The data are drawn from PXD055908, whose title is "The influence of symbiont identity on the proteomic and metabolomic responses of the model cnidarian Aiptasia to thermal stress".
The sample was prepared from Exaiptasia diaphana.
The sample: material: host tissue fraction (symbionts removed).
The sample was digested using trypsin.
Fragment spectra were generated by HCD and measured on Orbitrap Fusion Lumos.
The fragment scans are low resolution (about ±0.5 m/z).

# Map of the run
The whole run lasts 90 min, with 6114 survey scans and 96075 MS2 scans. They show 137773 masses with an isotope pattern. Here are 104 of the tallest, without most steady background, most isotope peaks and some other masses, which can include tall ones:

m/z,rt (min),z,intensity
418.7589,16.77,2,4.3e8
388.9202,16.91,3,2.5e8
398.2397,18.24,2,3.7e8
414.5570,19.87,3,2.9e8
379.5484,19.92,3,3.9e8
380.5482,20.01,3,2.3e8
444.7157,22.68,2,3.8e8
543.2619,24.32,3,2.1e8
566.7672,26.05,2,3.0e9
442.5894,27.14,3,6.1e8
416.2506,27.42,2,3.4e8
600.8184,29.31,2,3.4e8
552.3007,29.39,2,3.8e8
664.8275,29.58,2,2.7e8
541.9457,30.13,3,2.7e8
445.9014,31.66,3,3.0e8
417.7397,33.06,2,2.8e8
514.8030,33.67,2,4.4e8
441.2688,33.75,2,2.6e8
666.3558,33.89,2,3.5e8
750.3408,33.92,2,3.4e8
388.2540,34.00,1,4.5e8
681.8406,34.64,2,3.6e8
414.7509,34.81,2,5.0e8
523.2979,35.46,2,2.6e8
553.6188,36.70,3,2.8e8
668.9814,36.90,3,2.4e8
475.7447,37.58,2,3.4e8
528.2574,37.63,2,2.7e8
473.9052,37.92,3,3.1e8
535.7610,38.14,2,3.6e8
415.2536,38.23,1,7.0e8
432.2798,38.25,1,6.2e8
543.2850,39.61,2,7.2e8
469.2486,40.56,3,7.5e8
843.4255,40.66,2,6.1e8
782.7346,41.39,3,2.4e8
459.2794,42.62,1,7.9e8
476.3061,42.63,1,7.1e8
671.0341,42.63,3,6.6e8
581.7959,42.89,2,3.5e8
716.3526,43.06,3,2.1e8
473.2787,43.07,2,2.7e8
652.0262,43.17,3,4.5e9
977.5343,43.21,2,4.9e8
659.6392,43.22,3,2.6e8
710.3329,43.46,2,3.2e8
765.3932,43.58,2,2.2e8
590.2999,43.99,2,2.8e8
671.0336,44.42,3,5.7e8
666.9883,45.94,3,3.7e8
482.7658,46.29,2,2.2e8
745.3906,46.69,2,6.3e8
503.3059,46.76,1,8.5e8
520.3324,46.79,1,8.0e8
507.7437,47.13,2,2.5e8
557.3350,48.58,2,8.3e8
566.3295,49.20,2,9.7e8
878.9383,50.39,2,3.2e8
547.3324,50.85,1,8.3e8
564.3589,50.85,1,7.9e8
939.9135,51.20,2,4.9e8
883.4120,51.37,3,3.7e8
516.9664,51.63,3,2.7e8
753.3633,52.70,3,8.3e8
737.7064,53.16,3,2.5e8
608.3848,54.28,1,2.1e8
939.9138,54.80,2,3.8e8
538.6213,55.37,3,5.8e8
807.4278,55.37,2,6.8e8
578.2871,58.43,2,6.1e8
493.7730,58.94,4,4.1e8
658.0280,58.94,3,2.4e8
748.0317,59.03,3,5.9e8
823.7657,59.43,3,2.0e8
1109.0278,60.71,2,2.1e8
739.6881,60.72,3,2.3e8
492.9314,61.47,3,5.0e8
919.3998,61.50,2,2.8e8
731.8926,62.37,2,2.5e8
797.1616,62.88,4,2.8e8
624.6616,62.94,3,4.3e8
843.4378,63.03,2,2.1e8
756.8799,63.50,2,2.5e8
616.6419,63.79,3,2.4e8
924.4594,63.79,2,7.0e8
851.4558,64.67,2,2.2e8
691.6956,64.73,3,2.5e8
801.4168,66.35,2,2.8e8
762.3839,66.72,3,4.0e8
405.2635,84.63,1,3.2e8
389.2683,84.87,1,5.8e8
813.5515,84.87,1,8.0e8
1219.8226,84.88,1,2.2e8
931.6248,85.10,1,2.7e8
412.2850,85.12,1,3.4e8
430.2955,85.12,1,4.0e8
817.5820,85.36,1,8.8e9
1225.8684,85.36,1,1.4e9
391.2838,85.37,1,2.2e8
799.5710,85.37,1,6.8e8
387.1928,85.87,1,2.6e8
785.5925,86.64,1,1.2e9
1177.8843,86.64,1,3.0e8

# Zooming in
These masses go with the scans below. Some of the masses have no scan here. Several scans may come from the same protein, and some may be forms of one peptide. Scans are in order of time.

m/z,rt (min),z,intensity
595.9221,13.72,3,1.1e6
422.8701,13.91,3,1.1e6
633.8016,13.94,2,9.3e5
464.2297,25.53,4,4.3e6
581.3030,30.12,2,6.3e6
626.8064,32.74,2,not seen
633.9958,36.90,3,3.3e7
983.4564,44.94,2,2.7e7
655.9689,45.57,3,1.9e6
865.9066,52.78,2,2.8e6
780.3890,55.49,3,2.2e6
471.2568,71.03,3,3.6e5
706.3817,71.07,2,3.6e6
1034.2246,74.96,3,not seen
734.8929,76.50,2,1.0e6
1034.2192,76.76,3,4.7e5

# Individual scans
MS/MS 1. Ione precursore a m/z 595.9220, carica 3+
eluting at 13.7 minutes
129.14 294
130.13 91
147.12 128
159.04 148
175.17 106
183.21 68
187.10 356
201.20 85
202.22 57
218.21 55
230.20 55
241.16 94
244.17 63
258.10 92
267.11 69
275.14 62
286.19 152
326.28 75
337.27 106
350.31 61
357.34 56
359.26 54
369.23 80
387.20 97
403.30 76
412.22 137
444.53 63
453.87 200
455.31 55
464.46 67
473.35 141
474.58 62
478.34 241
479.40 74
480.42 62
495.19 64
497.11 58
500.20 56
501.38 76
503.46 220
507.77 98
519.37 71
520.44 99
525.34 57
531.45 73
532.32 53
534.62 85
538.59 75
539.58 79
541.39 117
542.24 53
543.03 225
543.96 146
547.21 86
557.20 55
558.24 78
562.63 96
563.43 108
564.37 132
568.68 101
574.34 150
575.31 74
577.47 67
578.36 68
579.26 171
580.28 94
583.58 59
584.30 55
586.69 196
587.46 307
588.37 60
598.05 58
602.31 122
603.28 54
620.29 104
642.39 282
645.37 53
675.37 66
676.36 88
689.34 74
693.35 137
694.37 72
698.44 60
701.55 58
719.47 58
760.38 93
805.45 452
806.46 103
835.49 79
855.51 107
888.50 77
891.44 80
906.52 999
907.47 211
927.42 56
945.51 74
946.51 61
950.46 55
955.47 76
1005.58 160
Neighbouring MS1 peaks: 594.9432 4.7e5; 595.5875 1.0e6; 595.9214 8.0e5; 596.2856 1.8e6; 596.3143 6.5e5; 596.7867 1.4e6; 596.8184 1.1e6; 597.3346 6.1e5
Fragment matches: 175.17 [y1 +R] | 579.26 [y5] | 693.35 [y6 +N] | 955.47 [y8 +DM[Oxidation]] | 534.62 [y9²⁺ +L] | 267.11 [b2 +EH] | 620.29 [b5 +HDT] | 945.51 [b8 +PLD] | 473.35 [b8²⁺] | 805.45 [b14²⁺] | 675.37 [y6-H2O] | 676.36 [y6-NH3] | 602.31 [b5-H2O] | 478.34 [y4 or y8²⁺] | 603.28 [b5-H2O 13C] | 694.37 [y6 13C]
ID: EHHDTPLDM[Oxidation]NTSTDR as its M+1 isotope - firm, 99%
Source protein: 4Fe-4S ferredoxin-type domain-containing protein (A0A913Y3R6)

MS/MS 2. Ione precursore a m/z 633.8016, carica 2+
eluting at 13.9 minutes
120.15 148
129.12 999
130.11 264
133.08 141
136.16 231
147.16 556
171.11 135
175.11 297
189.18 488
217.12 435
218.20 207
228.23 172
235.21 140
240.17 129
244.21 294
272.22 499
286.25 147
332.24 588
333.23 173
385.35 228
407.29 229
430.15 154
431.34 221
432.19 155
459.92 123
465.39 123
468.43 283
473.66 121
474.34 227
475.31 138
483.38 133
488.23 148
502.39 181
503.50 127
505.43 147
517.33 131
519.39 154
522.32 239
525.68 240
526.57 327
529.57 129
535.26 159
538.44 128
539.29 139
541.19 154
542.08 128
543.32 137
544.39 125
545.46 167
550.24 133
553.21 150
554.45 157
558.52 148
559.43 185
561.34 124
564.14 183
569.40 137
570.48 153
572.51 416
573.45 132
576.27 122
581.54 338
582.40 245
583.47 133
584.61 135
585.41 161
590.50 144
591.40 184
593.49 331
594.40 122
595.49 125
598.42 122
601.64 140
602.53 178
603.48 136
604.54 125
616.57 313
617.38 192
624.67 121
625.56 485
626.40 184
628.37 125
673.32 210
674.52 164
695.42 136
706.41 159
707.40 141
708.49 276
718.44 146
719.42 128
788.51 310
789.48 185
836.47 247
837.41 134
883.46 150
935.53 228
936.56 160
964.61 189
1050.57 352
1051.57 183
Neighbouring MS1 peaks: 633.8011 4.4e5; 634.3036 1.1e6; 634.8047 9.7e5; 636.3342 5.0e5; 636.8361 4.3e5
Fragment matches: 147.16 [y1 +K] | 218.20 [y2 +A] | 332.24 [y3 +N] | 431.34 [y4 +V] | 559.43 [y5 +K] | 788.51 [y7 +DN] | 935.53 [y8 +F] | 1050.57 [y9 +D] | 590.50 [y10²⁺ +E] | 217.12 [b2 +SE] | 836.47 [b7] | 129.12 [y1-H2O] | 576.27 [b5-H2O] | 189.18 [a2] | 468.43 [y8²⁺ or b8²⁺] | 120.15 [F immonium] | 789.48 [y7 13C] | 837.41 [b7 13C] | 936.56 [y8 13C] | 1051.57 [y9 13C]
ID: SEDFDNKVNAK - firm, 99%
Source protein: Uncharacterized protein (A0A913YAP8)

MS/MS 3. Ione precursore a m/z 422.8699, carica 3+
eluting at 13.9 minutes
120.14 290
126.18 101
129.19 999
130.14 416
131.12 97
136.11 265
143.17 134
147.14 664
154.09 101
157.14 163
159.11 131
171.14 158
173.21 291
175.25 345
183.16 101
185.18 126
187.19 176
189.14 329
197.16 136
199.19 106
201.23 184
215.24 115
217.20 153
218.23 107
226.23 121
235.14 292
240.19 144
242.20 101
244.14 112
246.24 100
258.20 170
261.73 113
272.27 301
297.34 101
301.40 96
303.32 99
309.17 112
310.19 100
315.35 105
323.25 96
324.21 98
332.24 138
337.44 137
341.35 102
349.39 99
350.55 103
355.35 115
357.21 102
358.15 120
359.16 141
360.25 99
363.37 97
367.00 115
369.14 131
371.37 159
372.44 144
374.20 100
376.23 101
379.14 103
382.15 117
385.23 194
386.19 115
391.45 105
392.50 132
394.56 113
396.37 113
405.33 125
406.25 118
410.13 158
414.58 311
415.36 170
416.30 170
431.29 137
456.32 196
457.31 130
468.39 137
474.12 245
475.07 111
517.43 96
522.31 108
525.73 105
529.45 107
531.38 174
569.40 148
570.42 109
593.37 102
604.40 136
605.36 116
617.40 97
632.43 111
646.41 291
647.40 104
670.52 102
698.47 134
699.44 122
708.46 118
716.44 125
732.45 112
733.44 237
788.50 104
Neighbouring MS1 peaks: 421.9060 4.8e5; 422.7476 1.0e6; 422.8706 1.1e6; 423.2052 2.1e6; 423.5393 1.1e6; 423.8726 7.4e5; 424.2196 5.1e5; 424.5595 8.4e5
Same neutral mass as scan 2, in a different charge state and at about the same time. Recurring here: scan 2's b2, y1, y4 and y7.
Fragment matches: 147.14 [y1 +K] | 431.29 [y4 +VNA] | 337.44 [y6²⁺ +NK] | 788.50 [y7 +D] | 217.20 [b2 +SE] | 129.19 [y1-H2O] | 189.14 [a2] | 332.24 [y3 or b3] | 468.39 [b8²⁺ or y8²⁺] | 525.73 [y9²⁺ or b9²⁺] | 120.14 [F immonium]
ID: SEDFDNKVNAK - firm, 99%
Source protein: Uncharacterized protein (A0A913YAP8)

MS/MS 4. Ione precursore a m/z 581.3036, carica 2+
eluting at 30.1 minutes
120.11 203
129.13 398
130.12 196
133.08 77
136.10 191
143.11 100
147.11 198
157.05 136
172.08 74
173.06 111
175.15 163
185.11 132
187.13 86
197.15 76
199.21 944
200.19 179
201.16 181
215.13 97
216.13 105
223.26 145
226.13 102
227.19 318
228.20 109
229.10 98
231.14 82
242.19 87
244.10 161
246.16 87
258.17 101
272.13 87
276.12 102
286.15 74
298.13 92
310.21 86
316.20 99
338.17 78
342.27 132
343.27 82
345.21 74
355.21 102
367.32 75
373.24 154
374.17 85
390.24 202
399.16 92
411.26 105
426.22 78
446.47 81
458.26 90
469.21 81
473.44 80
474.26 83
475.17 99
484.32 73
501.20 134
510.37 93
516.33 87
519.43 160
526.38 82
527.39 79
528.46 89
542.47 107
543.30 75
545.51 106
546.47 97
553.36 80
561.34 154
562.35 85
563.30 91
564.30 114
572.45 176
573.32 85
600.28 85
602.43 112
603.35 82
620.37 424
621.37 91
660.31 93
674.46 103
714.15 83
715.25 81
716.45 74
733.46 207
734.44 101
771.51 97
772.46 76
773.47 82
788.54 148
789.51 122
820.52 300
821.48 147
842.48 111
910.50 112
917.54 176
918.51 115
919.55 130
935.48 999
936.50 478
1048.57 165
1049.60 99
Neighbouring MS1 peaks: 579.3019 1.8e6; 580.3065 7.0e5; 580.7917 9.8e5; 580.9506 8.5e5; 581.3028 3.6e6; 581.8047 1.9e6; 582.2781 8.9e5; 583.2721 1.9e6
Fragment matches: 147.11 [y1 +K] | 276.12 [y2 +E] | 390.24 [y3 +N] | 519.43 [y4 +E] | 620.37 [y5 +T] | 733.46 [y6 +I] | 367.32 [y6²⁺] | 820.52 [y7 +S] | 935.48 [y8 +D] | 1048.57 [y9 +L] | 227.19 [b2 +LL] | 342.27 [b3 +D] | 772.46 [b7] | 129.13 [y1-H2O] | 258.17 [y2-H2O] | 373.24 [y3-NH3] | 411.26 [b4-H2O] | 199.21 [a2] | 572.45 [parent-H2O²⁺] | 621.37 [y5 13C] | 734.44 [y6 13C] | 821.48 [y7 13C] | 936.50 [y8 13C] | 1049.60 [y9 13C]
ID: LLDSITENEK - firm, 99%
Source protein: EF-hand domain-containing protein (A0A913XZF1)

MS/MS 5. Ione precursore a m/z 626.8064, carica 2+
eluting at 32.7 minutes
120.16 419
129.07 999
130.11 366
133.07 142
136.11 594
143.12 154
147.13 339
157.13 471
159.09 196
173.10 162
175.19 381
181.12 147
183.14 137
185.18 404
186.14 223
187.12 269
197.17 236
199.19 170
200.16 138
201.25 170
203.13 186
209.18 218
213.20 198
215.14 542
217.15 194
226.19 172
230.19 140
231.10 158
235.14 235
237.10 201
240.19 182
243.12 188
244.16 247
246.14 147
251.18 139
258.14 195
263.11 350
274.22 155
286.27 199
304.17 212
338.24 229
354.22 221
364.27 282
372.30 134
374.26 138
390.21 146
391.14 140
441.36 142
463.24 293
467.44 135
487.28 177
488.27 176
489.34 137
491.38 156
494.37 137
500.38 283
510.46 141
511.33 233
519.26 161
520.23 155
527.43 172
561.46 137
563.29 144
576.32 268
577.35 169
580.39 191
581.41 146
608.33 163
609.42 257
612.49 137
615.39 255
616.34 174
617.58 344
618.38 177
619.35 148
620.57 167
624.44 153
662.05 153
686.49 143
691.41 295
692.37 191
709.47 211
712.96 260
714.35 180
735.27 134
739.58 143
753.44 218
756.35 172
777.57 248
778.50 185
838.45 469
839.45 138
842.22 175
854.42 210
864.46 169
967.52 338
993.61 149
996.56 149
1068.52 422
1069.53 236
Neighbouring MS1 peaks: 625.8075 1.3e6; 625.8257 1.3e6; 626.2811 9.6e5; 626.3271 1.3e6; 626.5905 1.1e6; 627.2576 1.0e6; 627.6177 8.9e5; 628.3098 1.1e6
Fragment matches: 175.19 [y1 +R] | 338.24 [y2 +Y] | 580.39 [y4 +IE] | 709.47 [y5 +E] | 838.45 [y6 +E] | 967.52 [y7 +E] | 1068.52 [y8 +T] | 185.18 [b2 +AL] | 286.27 [b3 +T] | 563.29 [y4-NH3] | 691.41 [y5-H2O] | 157.13 [a2] | 258.14 [a3] | 617.58 [parent-H2O²⁺] | 136.11 [Y immonium] | 839.45 [y6 13C] | 1069.53 [y8 13C]
ID: ALTEEEIEYR - firm, 99%
Source protein: Uncharacterized protein (A0A913YAP8)

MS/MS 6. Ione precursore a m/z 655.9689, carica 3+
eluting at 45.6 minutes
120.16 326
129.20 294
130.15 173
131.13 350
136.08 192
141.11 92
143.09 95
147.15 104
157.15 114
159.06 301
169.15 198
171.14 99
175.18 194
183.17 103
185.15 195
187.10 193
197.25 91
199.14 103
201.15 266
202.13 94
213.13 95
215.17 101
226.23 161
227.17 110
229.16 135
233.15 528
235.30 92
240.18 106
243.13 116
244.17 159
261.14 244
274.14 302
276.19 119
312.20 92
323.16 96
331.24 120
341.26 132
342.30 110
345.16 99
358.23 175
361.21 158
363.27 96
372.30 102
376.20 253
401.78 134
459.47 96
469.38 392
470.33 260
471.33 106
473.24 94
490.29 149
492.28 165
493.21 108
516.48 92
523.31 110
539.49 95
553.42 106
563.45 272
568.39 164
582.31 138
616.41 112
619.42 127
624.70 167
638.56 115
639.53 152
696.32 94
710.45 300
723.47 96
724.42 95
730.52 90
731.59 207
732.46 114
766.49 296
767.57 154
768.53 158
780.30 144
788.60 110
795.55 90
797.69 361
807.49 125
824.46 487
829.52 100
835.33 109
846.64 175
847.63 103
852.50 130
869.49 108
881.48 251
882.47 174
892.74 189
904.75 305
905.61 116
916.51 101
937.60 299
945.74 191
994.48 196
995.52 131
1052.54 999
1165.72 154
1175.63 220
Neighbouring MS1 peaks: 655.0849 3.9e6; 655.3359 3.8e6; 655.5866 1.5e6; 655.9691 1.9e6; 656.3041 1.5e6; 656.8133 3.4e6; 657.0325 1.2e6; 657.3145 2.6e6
Fragment matches: 175.18 [y1 +R] | 361.21 [y2 +W] | 490.29 [y3 +E] | 766.49 [y5 +FE] | 881.48 [y6 +D] | 994.48 [y7 +L] | 797.69 [y12²⁺] | 904.75 [y14²⁺ +DV] | 274.14 [b3 +SAD] | 157.15 [y1-H2O] | 141.11 [b2-H2O] | 469.38 [b5-H2O] | 131.13 [a2] | 120.16 [F immonium] | 767.57 [y5 13C] | 882.47 [y6 13C] | 995.52 [y7 13C]
ID: SADVNQDNKLDFEEWR - firm, 99%
Source protein: EF-hand domain-containing protein (A0A913XZF1)

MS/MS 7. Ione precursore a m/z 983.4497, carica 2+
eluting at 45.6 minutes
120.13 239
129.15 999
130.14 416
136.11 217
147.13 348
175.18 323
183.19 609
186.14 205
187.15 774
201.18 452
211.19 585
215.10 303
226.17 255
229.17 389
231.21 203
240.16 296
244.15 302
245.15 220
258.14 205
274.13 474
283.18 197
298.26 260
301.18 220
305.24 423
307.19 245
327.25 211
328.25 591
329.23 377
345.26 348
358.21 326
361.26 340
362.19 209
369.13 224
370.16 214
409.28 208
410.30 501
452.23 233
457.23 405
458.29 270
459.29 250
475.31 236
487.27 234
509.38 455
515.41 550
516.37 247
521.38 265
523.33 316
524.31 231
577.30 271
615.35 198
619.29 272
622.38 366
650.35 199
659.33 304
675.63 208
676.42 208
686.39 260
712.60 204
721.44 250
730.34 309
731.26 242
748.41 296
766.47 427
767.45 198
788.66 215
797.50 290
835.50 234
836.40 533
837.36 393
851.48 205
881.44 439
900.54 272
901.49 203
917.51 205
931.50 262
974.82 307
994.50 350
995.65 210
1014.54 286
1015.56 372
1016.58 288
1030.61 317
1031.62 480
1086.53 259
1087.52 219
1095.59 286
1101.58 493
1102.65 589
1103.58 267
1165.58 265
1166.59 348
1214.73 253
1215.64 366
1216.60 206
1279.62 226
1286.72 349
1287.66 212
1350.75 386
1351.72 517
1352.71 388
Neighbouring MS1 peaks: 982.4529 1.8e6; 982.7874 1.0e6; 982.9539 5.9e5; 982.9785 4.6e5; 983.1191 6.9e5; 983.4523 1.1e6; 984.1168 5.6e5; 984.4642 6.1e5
Same neutral mass as scan 6, in a different charge state and at about the same time. Shared peaks include that scan's b3, y1, y2, y5, y6, y7 and y12²⁺.
Fragment matches: 175.18 [y1 +R] | 361.26 [y2 +W] | 619.29 [y4 +EE] | 766.47 [y5 +F] | 881.44 [y6 +D] | 994.50 [y7 +L] | 1351.72 [y10 +DNK] | 797.50 [y12²⁺ +NQ] | 274.13 [b3 +SAD] | 487.27 [b5 +VN] | 615.35 [b6 +Q] | 730.34 [b7 +D] | 748.41 [y5-H2O] | 974.82 [parent-H2O²⁺] | 120.13 [F immonium] | 767.45 [y5 13C] | 995.65 [y7 13C] | 1352.71 [y10 13C]
ID: SADVNQDNKLDFEEWR - good, 90%
Source protein: EF-hand domain-containing protein (A0A913XZF1)

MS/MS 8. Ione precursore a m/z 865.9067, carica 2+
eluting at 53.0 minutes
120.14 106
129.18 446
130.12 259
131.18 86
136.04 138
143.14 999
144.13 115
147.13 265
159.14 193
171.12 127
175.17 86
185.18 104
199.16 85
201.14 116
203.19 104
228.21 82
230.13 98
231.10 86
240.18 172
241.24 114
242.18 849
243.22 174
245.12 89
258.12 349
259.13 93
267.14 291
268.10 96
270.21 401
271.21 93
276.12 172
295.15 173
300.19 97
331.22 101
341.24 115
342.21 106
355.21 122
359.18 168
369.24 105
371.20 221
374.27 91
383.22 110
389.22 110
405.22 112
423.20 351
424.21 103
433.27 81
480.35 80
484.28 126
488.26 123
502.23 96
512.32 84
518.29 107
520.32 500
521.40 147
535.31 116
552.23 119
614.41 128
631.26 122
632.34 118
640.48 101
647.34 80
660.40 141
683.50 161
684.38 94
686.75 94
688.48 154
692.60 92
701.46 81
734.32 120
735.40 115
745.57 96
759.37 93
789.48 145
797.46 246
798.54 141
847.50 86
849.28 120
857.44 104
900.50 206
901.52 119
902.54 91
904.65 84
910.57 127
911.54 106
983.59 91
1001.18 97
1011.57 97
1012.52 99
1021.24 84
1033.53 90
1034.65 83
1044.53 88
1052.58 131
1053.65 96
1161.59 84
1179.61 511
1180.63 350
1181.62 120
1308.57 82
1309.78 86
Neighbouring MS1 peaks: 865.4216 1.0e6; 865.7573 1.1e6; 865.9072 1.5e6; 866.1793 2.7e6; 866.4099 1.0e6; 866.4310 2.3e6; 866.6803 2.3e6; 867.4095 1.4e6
Fragment matches: 147.13 [y1 +K] | 276.12 [y2 +E] | 520.32 [y4 +PF] | 683.50 [y5 +Y] | 797.46 [y6 +N] | 910.57 [y7 +I] | 1011.57 [y8 +T] | 1179.61 [y10 +PA] | 295.15 [b2 +M[Oxidation]F] | 552.23 [b4 +QE] | 1308.57 [b11] | 129.18 [y1-H2O] | 1161.59 [y10-H2O] | 535.31 [b4-NH3] | 631.26 [b5-H2O] | 267.14 [a2] | 405.22 [b3-H2O or y3-H2O] | 423.20 [b3 or y3] | 120.14 [F immonium] | 136.04 [Y immonium] | 521.40 [y4 13C] | 684.38 [y5 13C] | 798.54 [y6 13C] | 1180.63 [y10 13C]
ID: M[Oxidation]FQEPATINYPFEK - firm, 99%
Source protein: 4Fe-4S ferredoxin-type domain-containing protein (A0A913Y3R6)

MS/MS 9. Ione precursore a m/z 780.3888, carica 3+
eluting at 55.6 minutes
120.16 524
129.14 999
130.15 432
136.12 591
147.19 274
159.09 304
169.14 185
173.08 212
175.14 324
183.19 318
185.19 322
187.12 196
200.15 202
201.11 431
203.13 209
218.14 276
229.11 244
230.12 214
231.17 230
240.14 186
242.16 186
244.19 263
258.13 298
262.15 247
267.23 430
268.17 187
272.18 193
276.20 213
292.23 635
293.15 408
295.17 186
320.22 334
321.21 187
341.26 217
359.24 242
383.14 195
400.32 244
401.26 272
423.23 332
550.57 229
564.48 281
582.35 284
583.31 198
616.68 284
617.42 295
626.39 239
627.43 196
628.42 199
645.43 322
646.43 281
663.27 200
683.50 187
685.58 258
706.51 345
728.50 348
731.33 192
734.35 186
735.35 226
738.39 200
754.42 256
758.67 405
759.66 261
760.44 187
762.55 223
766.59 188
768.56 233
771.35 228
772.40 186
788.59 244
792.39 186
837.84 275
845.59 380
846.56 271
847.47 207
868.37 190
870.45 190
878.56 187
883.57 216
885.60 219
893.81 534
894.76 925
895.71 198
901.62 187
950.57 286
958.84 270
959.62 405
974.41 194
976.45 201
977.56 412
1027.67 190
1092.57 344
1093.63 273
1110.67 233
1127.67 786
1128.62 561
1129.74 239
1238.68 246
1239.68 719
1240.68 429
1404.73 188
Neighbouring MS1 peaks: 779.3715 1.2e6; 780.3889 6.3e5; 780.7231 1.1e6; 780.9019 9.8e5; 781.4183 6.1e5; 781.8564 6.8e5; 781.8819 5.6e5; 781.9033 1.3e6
Fragment matches: 175.14 [y1 +R] | 272.18 [y2 +P] | 359.24 [y3 +S] | 626.39 [y6 +GPL] | 754.42 [y7 +K] | 883.57 [y8 +E] | 1127.67 [y10 +PF] | 564.48 [y10²⁺] | 1404.73 [y12 +NY] | 845.59 [y15²⁺ +ATI] | 893.81 [y16²⁺ +P] | 958.84 [y17²⁺ +E] | 731.33 [y19³⁺ +FQ] | 295.17 [b2 +M[Oxidation]F] | 423.23 [b3 +Q] | 728.50 [b12²⁺] | 341.26 [y3-H2O] | 267.23 [a2] | 120.16 [F immonium] | 136.12 [Y immonium] | 1128.62 [y10 13C]
ID: M[Oxidation]FQEPATINYPFEKGPLSPR as its M+1 isotope - firm, 99%
Source protein: 4Fe-4S ferredoxin-type domain-containing protein (A0A913Y3R6)

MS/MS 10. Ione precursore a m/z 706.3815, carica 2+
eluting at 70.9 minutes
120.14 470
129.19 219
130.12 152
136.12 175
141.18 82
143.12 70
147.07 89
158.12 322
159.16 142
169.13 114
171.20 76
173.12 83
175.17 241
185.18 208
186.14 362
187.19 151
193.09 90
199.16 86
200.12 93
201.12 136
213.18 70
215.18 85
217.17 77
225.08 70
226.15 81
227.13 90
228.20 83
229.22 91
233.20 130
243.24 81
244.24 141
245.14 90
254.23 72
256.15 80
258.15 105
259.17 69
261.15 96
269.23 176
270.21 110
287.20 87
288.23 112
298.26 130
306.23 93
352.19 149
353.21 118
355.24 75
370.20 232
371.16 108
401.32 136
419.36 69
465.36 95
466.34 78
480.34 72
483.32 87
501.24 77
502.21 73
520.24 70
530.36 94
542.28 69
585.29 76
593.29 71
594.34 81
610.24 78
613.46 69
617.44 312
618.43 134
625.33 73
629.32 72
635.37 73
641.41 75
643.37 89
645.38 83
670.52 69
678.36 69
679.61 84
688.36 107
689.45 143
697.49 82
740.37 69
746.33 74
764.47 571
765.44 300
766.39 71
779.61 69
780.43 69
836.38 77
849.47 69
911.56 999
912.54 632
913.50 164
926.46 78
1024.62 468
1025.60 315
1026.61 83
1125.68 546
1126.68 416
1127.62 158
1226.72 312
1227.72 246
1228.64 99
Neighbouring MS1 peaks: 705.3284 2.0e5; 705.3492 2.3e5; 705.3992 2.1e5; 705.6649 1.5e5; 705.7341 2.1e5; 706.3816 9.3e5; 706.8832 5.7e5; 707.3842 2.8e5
Fragment matches: 175.17 [y1 +R] | 288.23 [y2 +L] | 401.32 [y3 +L] | 530.36 [y4 +E] | 617.44 [y5 +S] | 764.47 [y6 +F] | 911.56 [y7 +F] | 1024.62 [y8 +L] | 1125.68 [y9 +T] | 1226.72 [y10 +T] | 186.14 [b2 +NA] | 287.20 [b3 +T] | 501.24 [b5 +TL] | 169.13 [b2-NH3] | 269.23 [b3-H2O] | 370.20 [b4-H2O] | 483.32 [b5-H2O] | 158.12 [a2] | 697.49 [parent-H2O²⁺] | 120.14 [F immonium] | 618.43 [y5 13C] | 765.44 [y6 13C] | 912.54 [y7 13C] | 1025.60 [y8 13C] | 1126.68 [y9 13C] | 1227.72 [y10 13C]
ID: NATTLFFSELLR - firm, 99%
Source protein: 4Fe-4S ferredoxin-type domain-containing protein (A0A913Y3R6)

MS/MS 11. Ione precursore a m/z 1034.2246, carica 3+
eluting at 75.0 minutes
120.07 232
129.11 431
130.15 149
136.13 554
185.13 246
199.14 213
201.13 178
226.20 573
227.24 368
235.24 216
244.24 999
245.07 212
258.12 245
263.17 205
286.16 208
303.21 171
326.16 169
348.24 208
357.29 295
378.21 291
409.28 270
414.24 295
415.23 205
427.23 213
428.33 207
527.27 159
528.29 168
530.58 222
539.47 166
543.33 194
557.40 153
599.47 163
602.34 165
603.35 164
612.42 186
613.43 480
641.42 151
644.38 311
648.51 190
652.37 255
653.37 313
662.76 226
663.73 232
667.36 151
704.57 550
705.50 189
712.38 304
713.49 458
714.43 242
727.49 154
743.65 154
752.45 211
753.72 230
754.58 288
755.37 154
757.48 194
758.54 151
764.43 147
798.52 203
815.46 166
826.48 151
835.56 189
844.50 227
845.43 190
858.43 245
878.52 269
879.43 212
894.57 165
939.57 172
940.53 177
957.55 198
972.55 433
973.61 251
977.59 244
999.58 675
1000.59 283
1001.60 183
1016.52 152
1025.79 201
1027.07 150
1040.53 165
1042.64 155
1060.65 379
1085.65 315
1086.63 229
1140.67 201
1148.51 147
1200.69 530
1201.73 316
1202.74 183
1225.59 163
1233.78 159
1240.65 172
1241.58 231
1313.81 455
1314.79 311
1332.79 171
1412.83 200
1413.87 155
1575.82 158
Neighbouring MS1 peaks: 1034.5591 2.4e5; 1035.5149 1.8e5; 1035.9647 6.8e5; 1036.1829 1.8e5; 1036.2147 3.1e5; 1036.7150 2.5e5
Fragment matches: 244.24 [y2 +PK] | 357.29 [y3 +L] | 428.33 [y4 +A] | 543.33 [y5 +D] | 644.38 [y6 +T] | 757.48 [y7 +L] | 858.43 [y8 +T] | 973.61 [y9 +D] | 1086.63 [y10 +L] | 1201.73 [y11 +D] | 1314.79 [y12 +I] | 1413.87 [y13 +V] | 185.13 [b2 +IA] | 348.24 [b3 +Y] | 727.49 [b7] | 999.58 [b10 +TGN] | 1225.59 [b12 +PE] | 613.43 [b12²⁺] | 713.49 [b14²⁺ +VT] | 844.50 [b16²⁺ +VY] | 129.11 [y1-H2O] | 226.20 [y2-H2O] | 653.37 [b6-NH3] | 704.57 [b14-H2O²⁺] | 835.56 [b16-H2O²⁺] | 136.13 [Y immonium] | 1000.59 [b10 13C] | 1202.74 [y11 13C]
ID: IAYPKPGTGNPEVTVYVIDLDTLTDALPK - good, 90%
Source protein: Uncharacterized protein (A0A913YAP8)

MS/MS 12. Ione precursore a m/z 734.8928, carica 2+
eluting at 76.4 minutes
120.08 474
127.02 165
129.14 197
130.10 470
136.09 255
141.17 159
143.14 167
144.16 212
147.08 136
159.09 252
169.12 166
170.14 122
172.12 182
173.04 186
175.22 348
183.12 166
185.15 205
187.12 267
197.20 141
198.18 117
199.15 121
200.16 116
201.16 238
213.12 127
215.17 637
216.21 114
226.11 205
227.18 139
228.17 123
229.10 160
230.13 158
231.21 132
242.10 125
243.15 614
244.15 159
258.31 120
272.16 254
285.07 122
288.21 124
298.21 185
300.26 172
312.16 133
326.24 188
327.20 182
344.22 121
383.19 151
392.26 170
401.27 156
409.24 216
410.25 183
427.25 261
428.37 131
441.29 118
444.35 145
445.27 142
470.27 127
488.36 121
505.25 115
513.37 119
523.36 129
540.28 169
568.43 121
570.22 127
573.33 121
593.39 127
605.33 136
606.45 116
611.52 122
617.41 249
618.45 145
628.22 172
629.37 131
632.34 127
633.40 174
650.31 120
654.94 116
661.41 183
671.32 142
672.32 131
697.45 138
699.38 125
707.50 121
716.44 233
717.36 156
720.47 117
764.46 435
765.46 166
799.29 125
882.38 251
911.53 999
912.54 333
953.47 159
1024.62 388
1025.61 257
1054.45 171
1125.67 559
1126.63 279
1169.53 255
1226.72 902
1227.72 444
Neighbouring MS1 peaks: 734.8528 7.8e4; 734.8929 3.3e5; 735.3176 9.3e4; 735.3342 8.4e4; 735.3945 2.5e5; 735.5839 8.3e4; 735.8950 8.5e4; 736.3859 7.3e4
Compared with scan 10, this peptide measures about 57.02 Da heavier. The peaks in common include that scan's y2, y3, y5, y6, y7, y8, y9 and y10. Shifted by that mass: that scan's b2 to 243.15, b3 to 344.22.
Fragment matches: 175.22 [y1 +R] | 288.21 [y2 +L] | 401.27 [y3 +L] | 617.41 [y5 +SE] | 764.46 [y6 +F] | 911.53 [y7 +F] | 1024.62 [y8 +L] | 1125.67 [y9 +T] | 1226.72 [y10 +T] | 172.12 [b1 +[Carbamidomethyl]-N] | 243.15 [b2 +A] | 344.22 [b3 +T] | 445.27 [b4 +T] | 226.11 [b2-NH3] | 326.24 [b3-H2O] | 427.25 [b4-H2O] | 540.28 [b5-H2O] | 144.16 [a1] | 215.17 [a2] | 120.08 [F immonium] | 765.46 [y6 13C] | 912.54 [y7 13C] | 1025.61 [y8 13C] | 1126.63 [y9 13C] | 1227.72 [y10 13C]
ID: [Carbamidomethyl]-NATTLFFSELLR - good, 85%; else something unlisted - speculative, 15%
Source protein: 4Fe-4S ferredoxin-type domain-containing protein (A0A913Y3R6)

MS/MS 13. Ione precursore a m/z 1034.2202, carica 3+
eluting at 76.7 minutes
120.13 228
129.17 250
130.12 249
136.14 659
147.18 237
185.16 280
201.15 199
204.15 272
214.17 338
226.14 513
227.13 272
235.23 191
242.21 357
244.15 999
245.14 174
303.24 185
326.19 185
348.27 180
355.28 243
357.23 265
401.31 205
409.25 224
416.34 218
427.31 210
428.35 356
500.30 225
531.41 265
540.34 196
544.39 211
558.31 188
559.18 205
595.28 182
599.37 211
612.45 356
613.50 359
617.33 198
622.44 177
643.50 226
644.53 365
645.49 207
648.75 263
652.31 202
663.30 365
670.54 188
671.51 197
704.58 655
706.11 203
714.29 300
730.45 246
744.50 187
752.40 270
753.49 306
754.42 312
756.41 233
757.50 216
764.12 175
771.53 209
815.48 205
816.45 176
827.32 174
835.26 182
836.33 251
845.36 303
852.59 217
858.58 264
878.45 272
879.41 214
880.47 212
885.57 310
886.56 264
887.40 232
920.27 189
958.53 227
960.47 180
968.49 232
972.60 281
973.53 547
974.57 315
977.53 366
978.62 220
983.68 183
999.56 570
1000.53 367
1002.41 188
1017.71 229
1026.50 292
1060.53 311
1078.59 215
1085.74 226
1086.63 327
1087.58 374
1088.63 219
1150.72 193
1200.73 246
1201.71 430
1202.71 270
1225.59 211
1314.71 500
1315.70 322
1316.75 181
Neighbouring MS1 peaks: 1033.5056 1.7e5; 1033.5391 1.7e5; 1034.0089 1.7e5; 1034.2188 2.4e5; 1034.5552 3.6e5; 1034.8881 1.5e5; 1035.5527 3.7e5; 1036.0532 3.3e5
The same precursor as scan 11, but 2 min later. Shared peaks include scan 11's y4, y6, y7, y8, y9, y10, y11 and y12.
Fragment matches: 147.18 [y1 +K] | 244.15 [y2 +P] | 357.23 [y3 +L] | 428.35 [y4 +A] | 644.53 [y6 +TD] | 757.50 [y7 +L] | 858.58 [y8 +T] | 973.53 [y9 +D] | 1086.63 [y10 +L] | 1201.71 [y11 +D] | 1314.71 [y12 +I] | 185.16 [b2 +IA] | 348.27 [b3 +Y] | 670.54 [b6 +PKP] | 885.57 [b9 +GTG] | 999.56 [b10 +N] | 500.30 [b10²⁺] | 1225.59 [b12 +PE] | 613.50 [b12²⁺] | 129.17 [y1-H2O] | 226.14 [y2-H2O] | 427.31 [b4-H2O] | 1078.59 [b11-H2O] | 704.58 [b14-H2O²⁺] | 136.14 [Y immonium] | 974.57 [y9 13C] | 1000.53 [b10 13C] | 1202.71 [y11 13C] | 1315.70 [y12 13C]
ID: IAYPKPGTGNPEVTVYVIDLDTLTDALPK - firm, 99%
Source protein: Uncharacterized protein (A0A913YAP8)

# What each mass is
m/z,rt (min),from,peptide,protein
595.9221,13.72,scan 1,EHHDTPLDM[Oxidation]NTSTDR as its M+1 isotope,4Fe-4S ferredoxin-type domain-containing protein (A0A913Y3R6)
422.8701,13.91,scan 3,SEDFDNKVNAK,Uncharacterized protein (A0A913YAP8)
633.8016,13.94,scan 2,SEDFDNKVNAK,Uncharacterized protein (A0A913YAP8)
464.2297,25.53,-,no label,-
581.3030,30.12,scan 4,LLDSITENEK,EF-hand domain-containing protein (A0A913XZF1)
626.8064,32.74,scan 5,ALTEEEIEYR,Uncharacterized protein (A0A913YAP8)
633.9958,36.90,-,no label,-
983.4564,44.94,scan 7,SADVNQDNKLDFEEWR,EF-hand domain-containing protein (A0A913XZF1)
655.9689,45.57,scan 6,SADVNQDNKLDFEEWR,EF-hand domain-containing protein (A0A913XZF1)
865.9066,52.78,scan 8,M[Oxidation]FQEPATINYPFEK,4Fe-4S ferredoxin-type domain-containing protein (A0A913Y3R6)
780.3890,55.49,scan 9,M[Oxidation]FQEPATINYPFEKGPLSPR as its M+1 isotope,4Fe-4S ferredoxin-type domain-containing protein (A0A913Y3R6)
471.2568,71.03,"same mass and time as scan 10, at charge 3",NATTLFFSELLR,4Fe-4S ferredoxin-type domain-containing protein (A0A913Y3R6)
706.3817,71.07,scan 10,NATTLFFSELLR,4Fe-4S ferredoxin-type domain-containing protein (A0A913Y3R6)
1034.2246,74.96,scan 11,IAYPKPGTGNPEVTVYVIDLDTLTDALPK,Uncharacterized protein (A0A913YAP8)
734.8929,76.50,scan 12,[Carbamidomethyl]-NATTLFFSELLR,4Fe-4S ferredoxin-type domain-containing protein (A0A913Y3R6)
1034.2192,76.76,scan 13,IAYPKPGTGNPEVTVYVIDLDTLTDALPK,Uncharacterized protein (A0A913YAP8)

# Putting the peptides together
- Scans 1, 8, 9, 10 and 12: 4 peptides of 4Fe-4S ferredoxin-type domain-containing protein (A0A913Y3R6). These scans cover residues 40-66 and 75-94 of its 210 residues.
- Scans 2, 3, 5, 11 and 13: 3 peptides of Uncharacterized protein (A0A913YAP8). These scans cover residues 301-329, 587-597 and 792-801 of its 873 residues.
- Scans 4, 6 and 7: 2 peptides of EF-hand domain-containing protein (A0A913XZF1). These scans cover residues 646-661 and 816-825 of its 910 residues.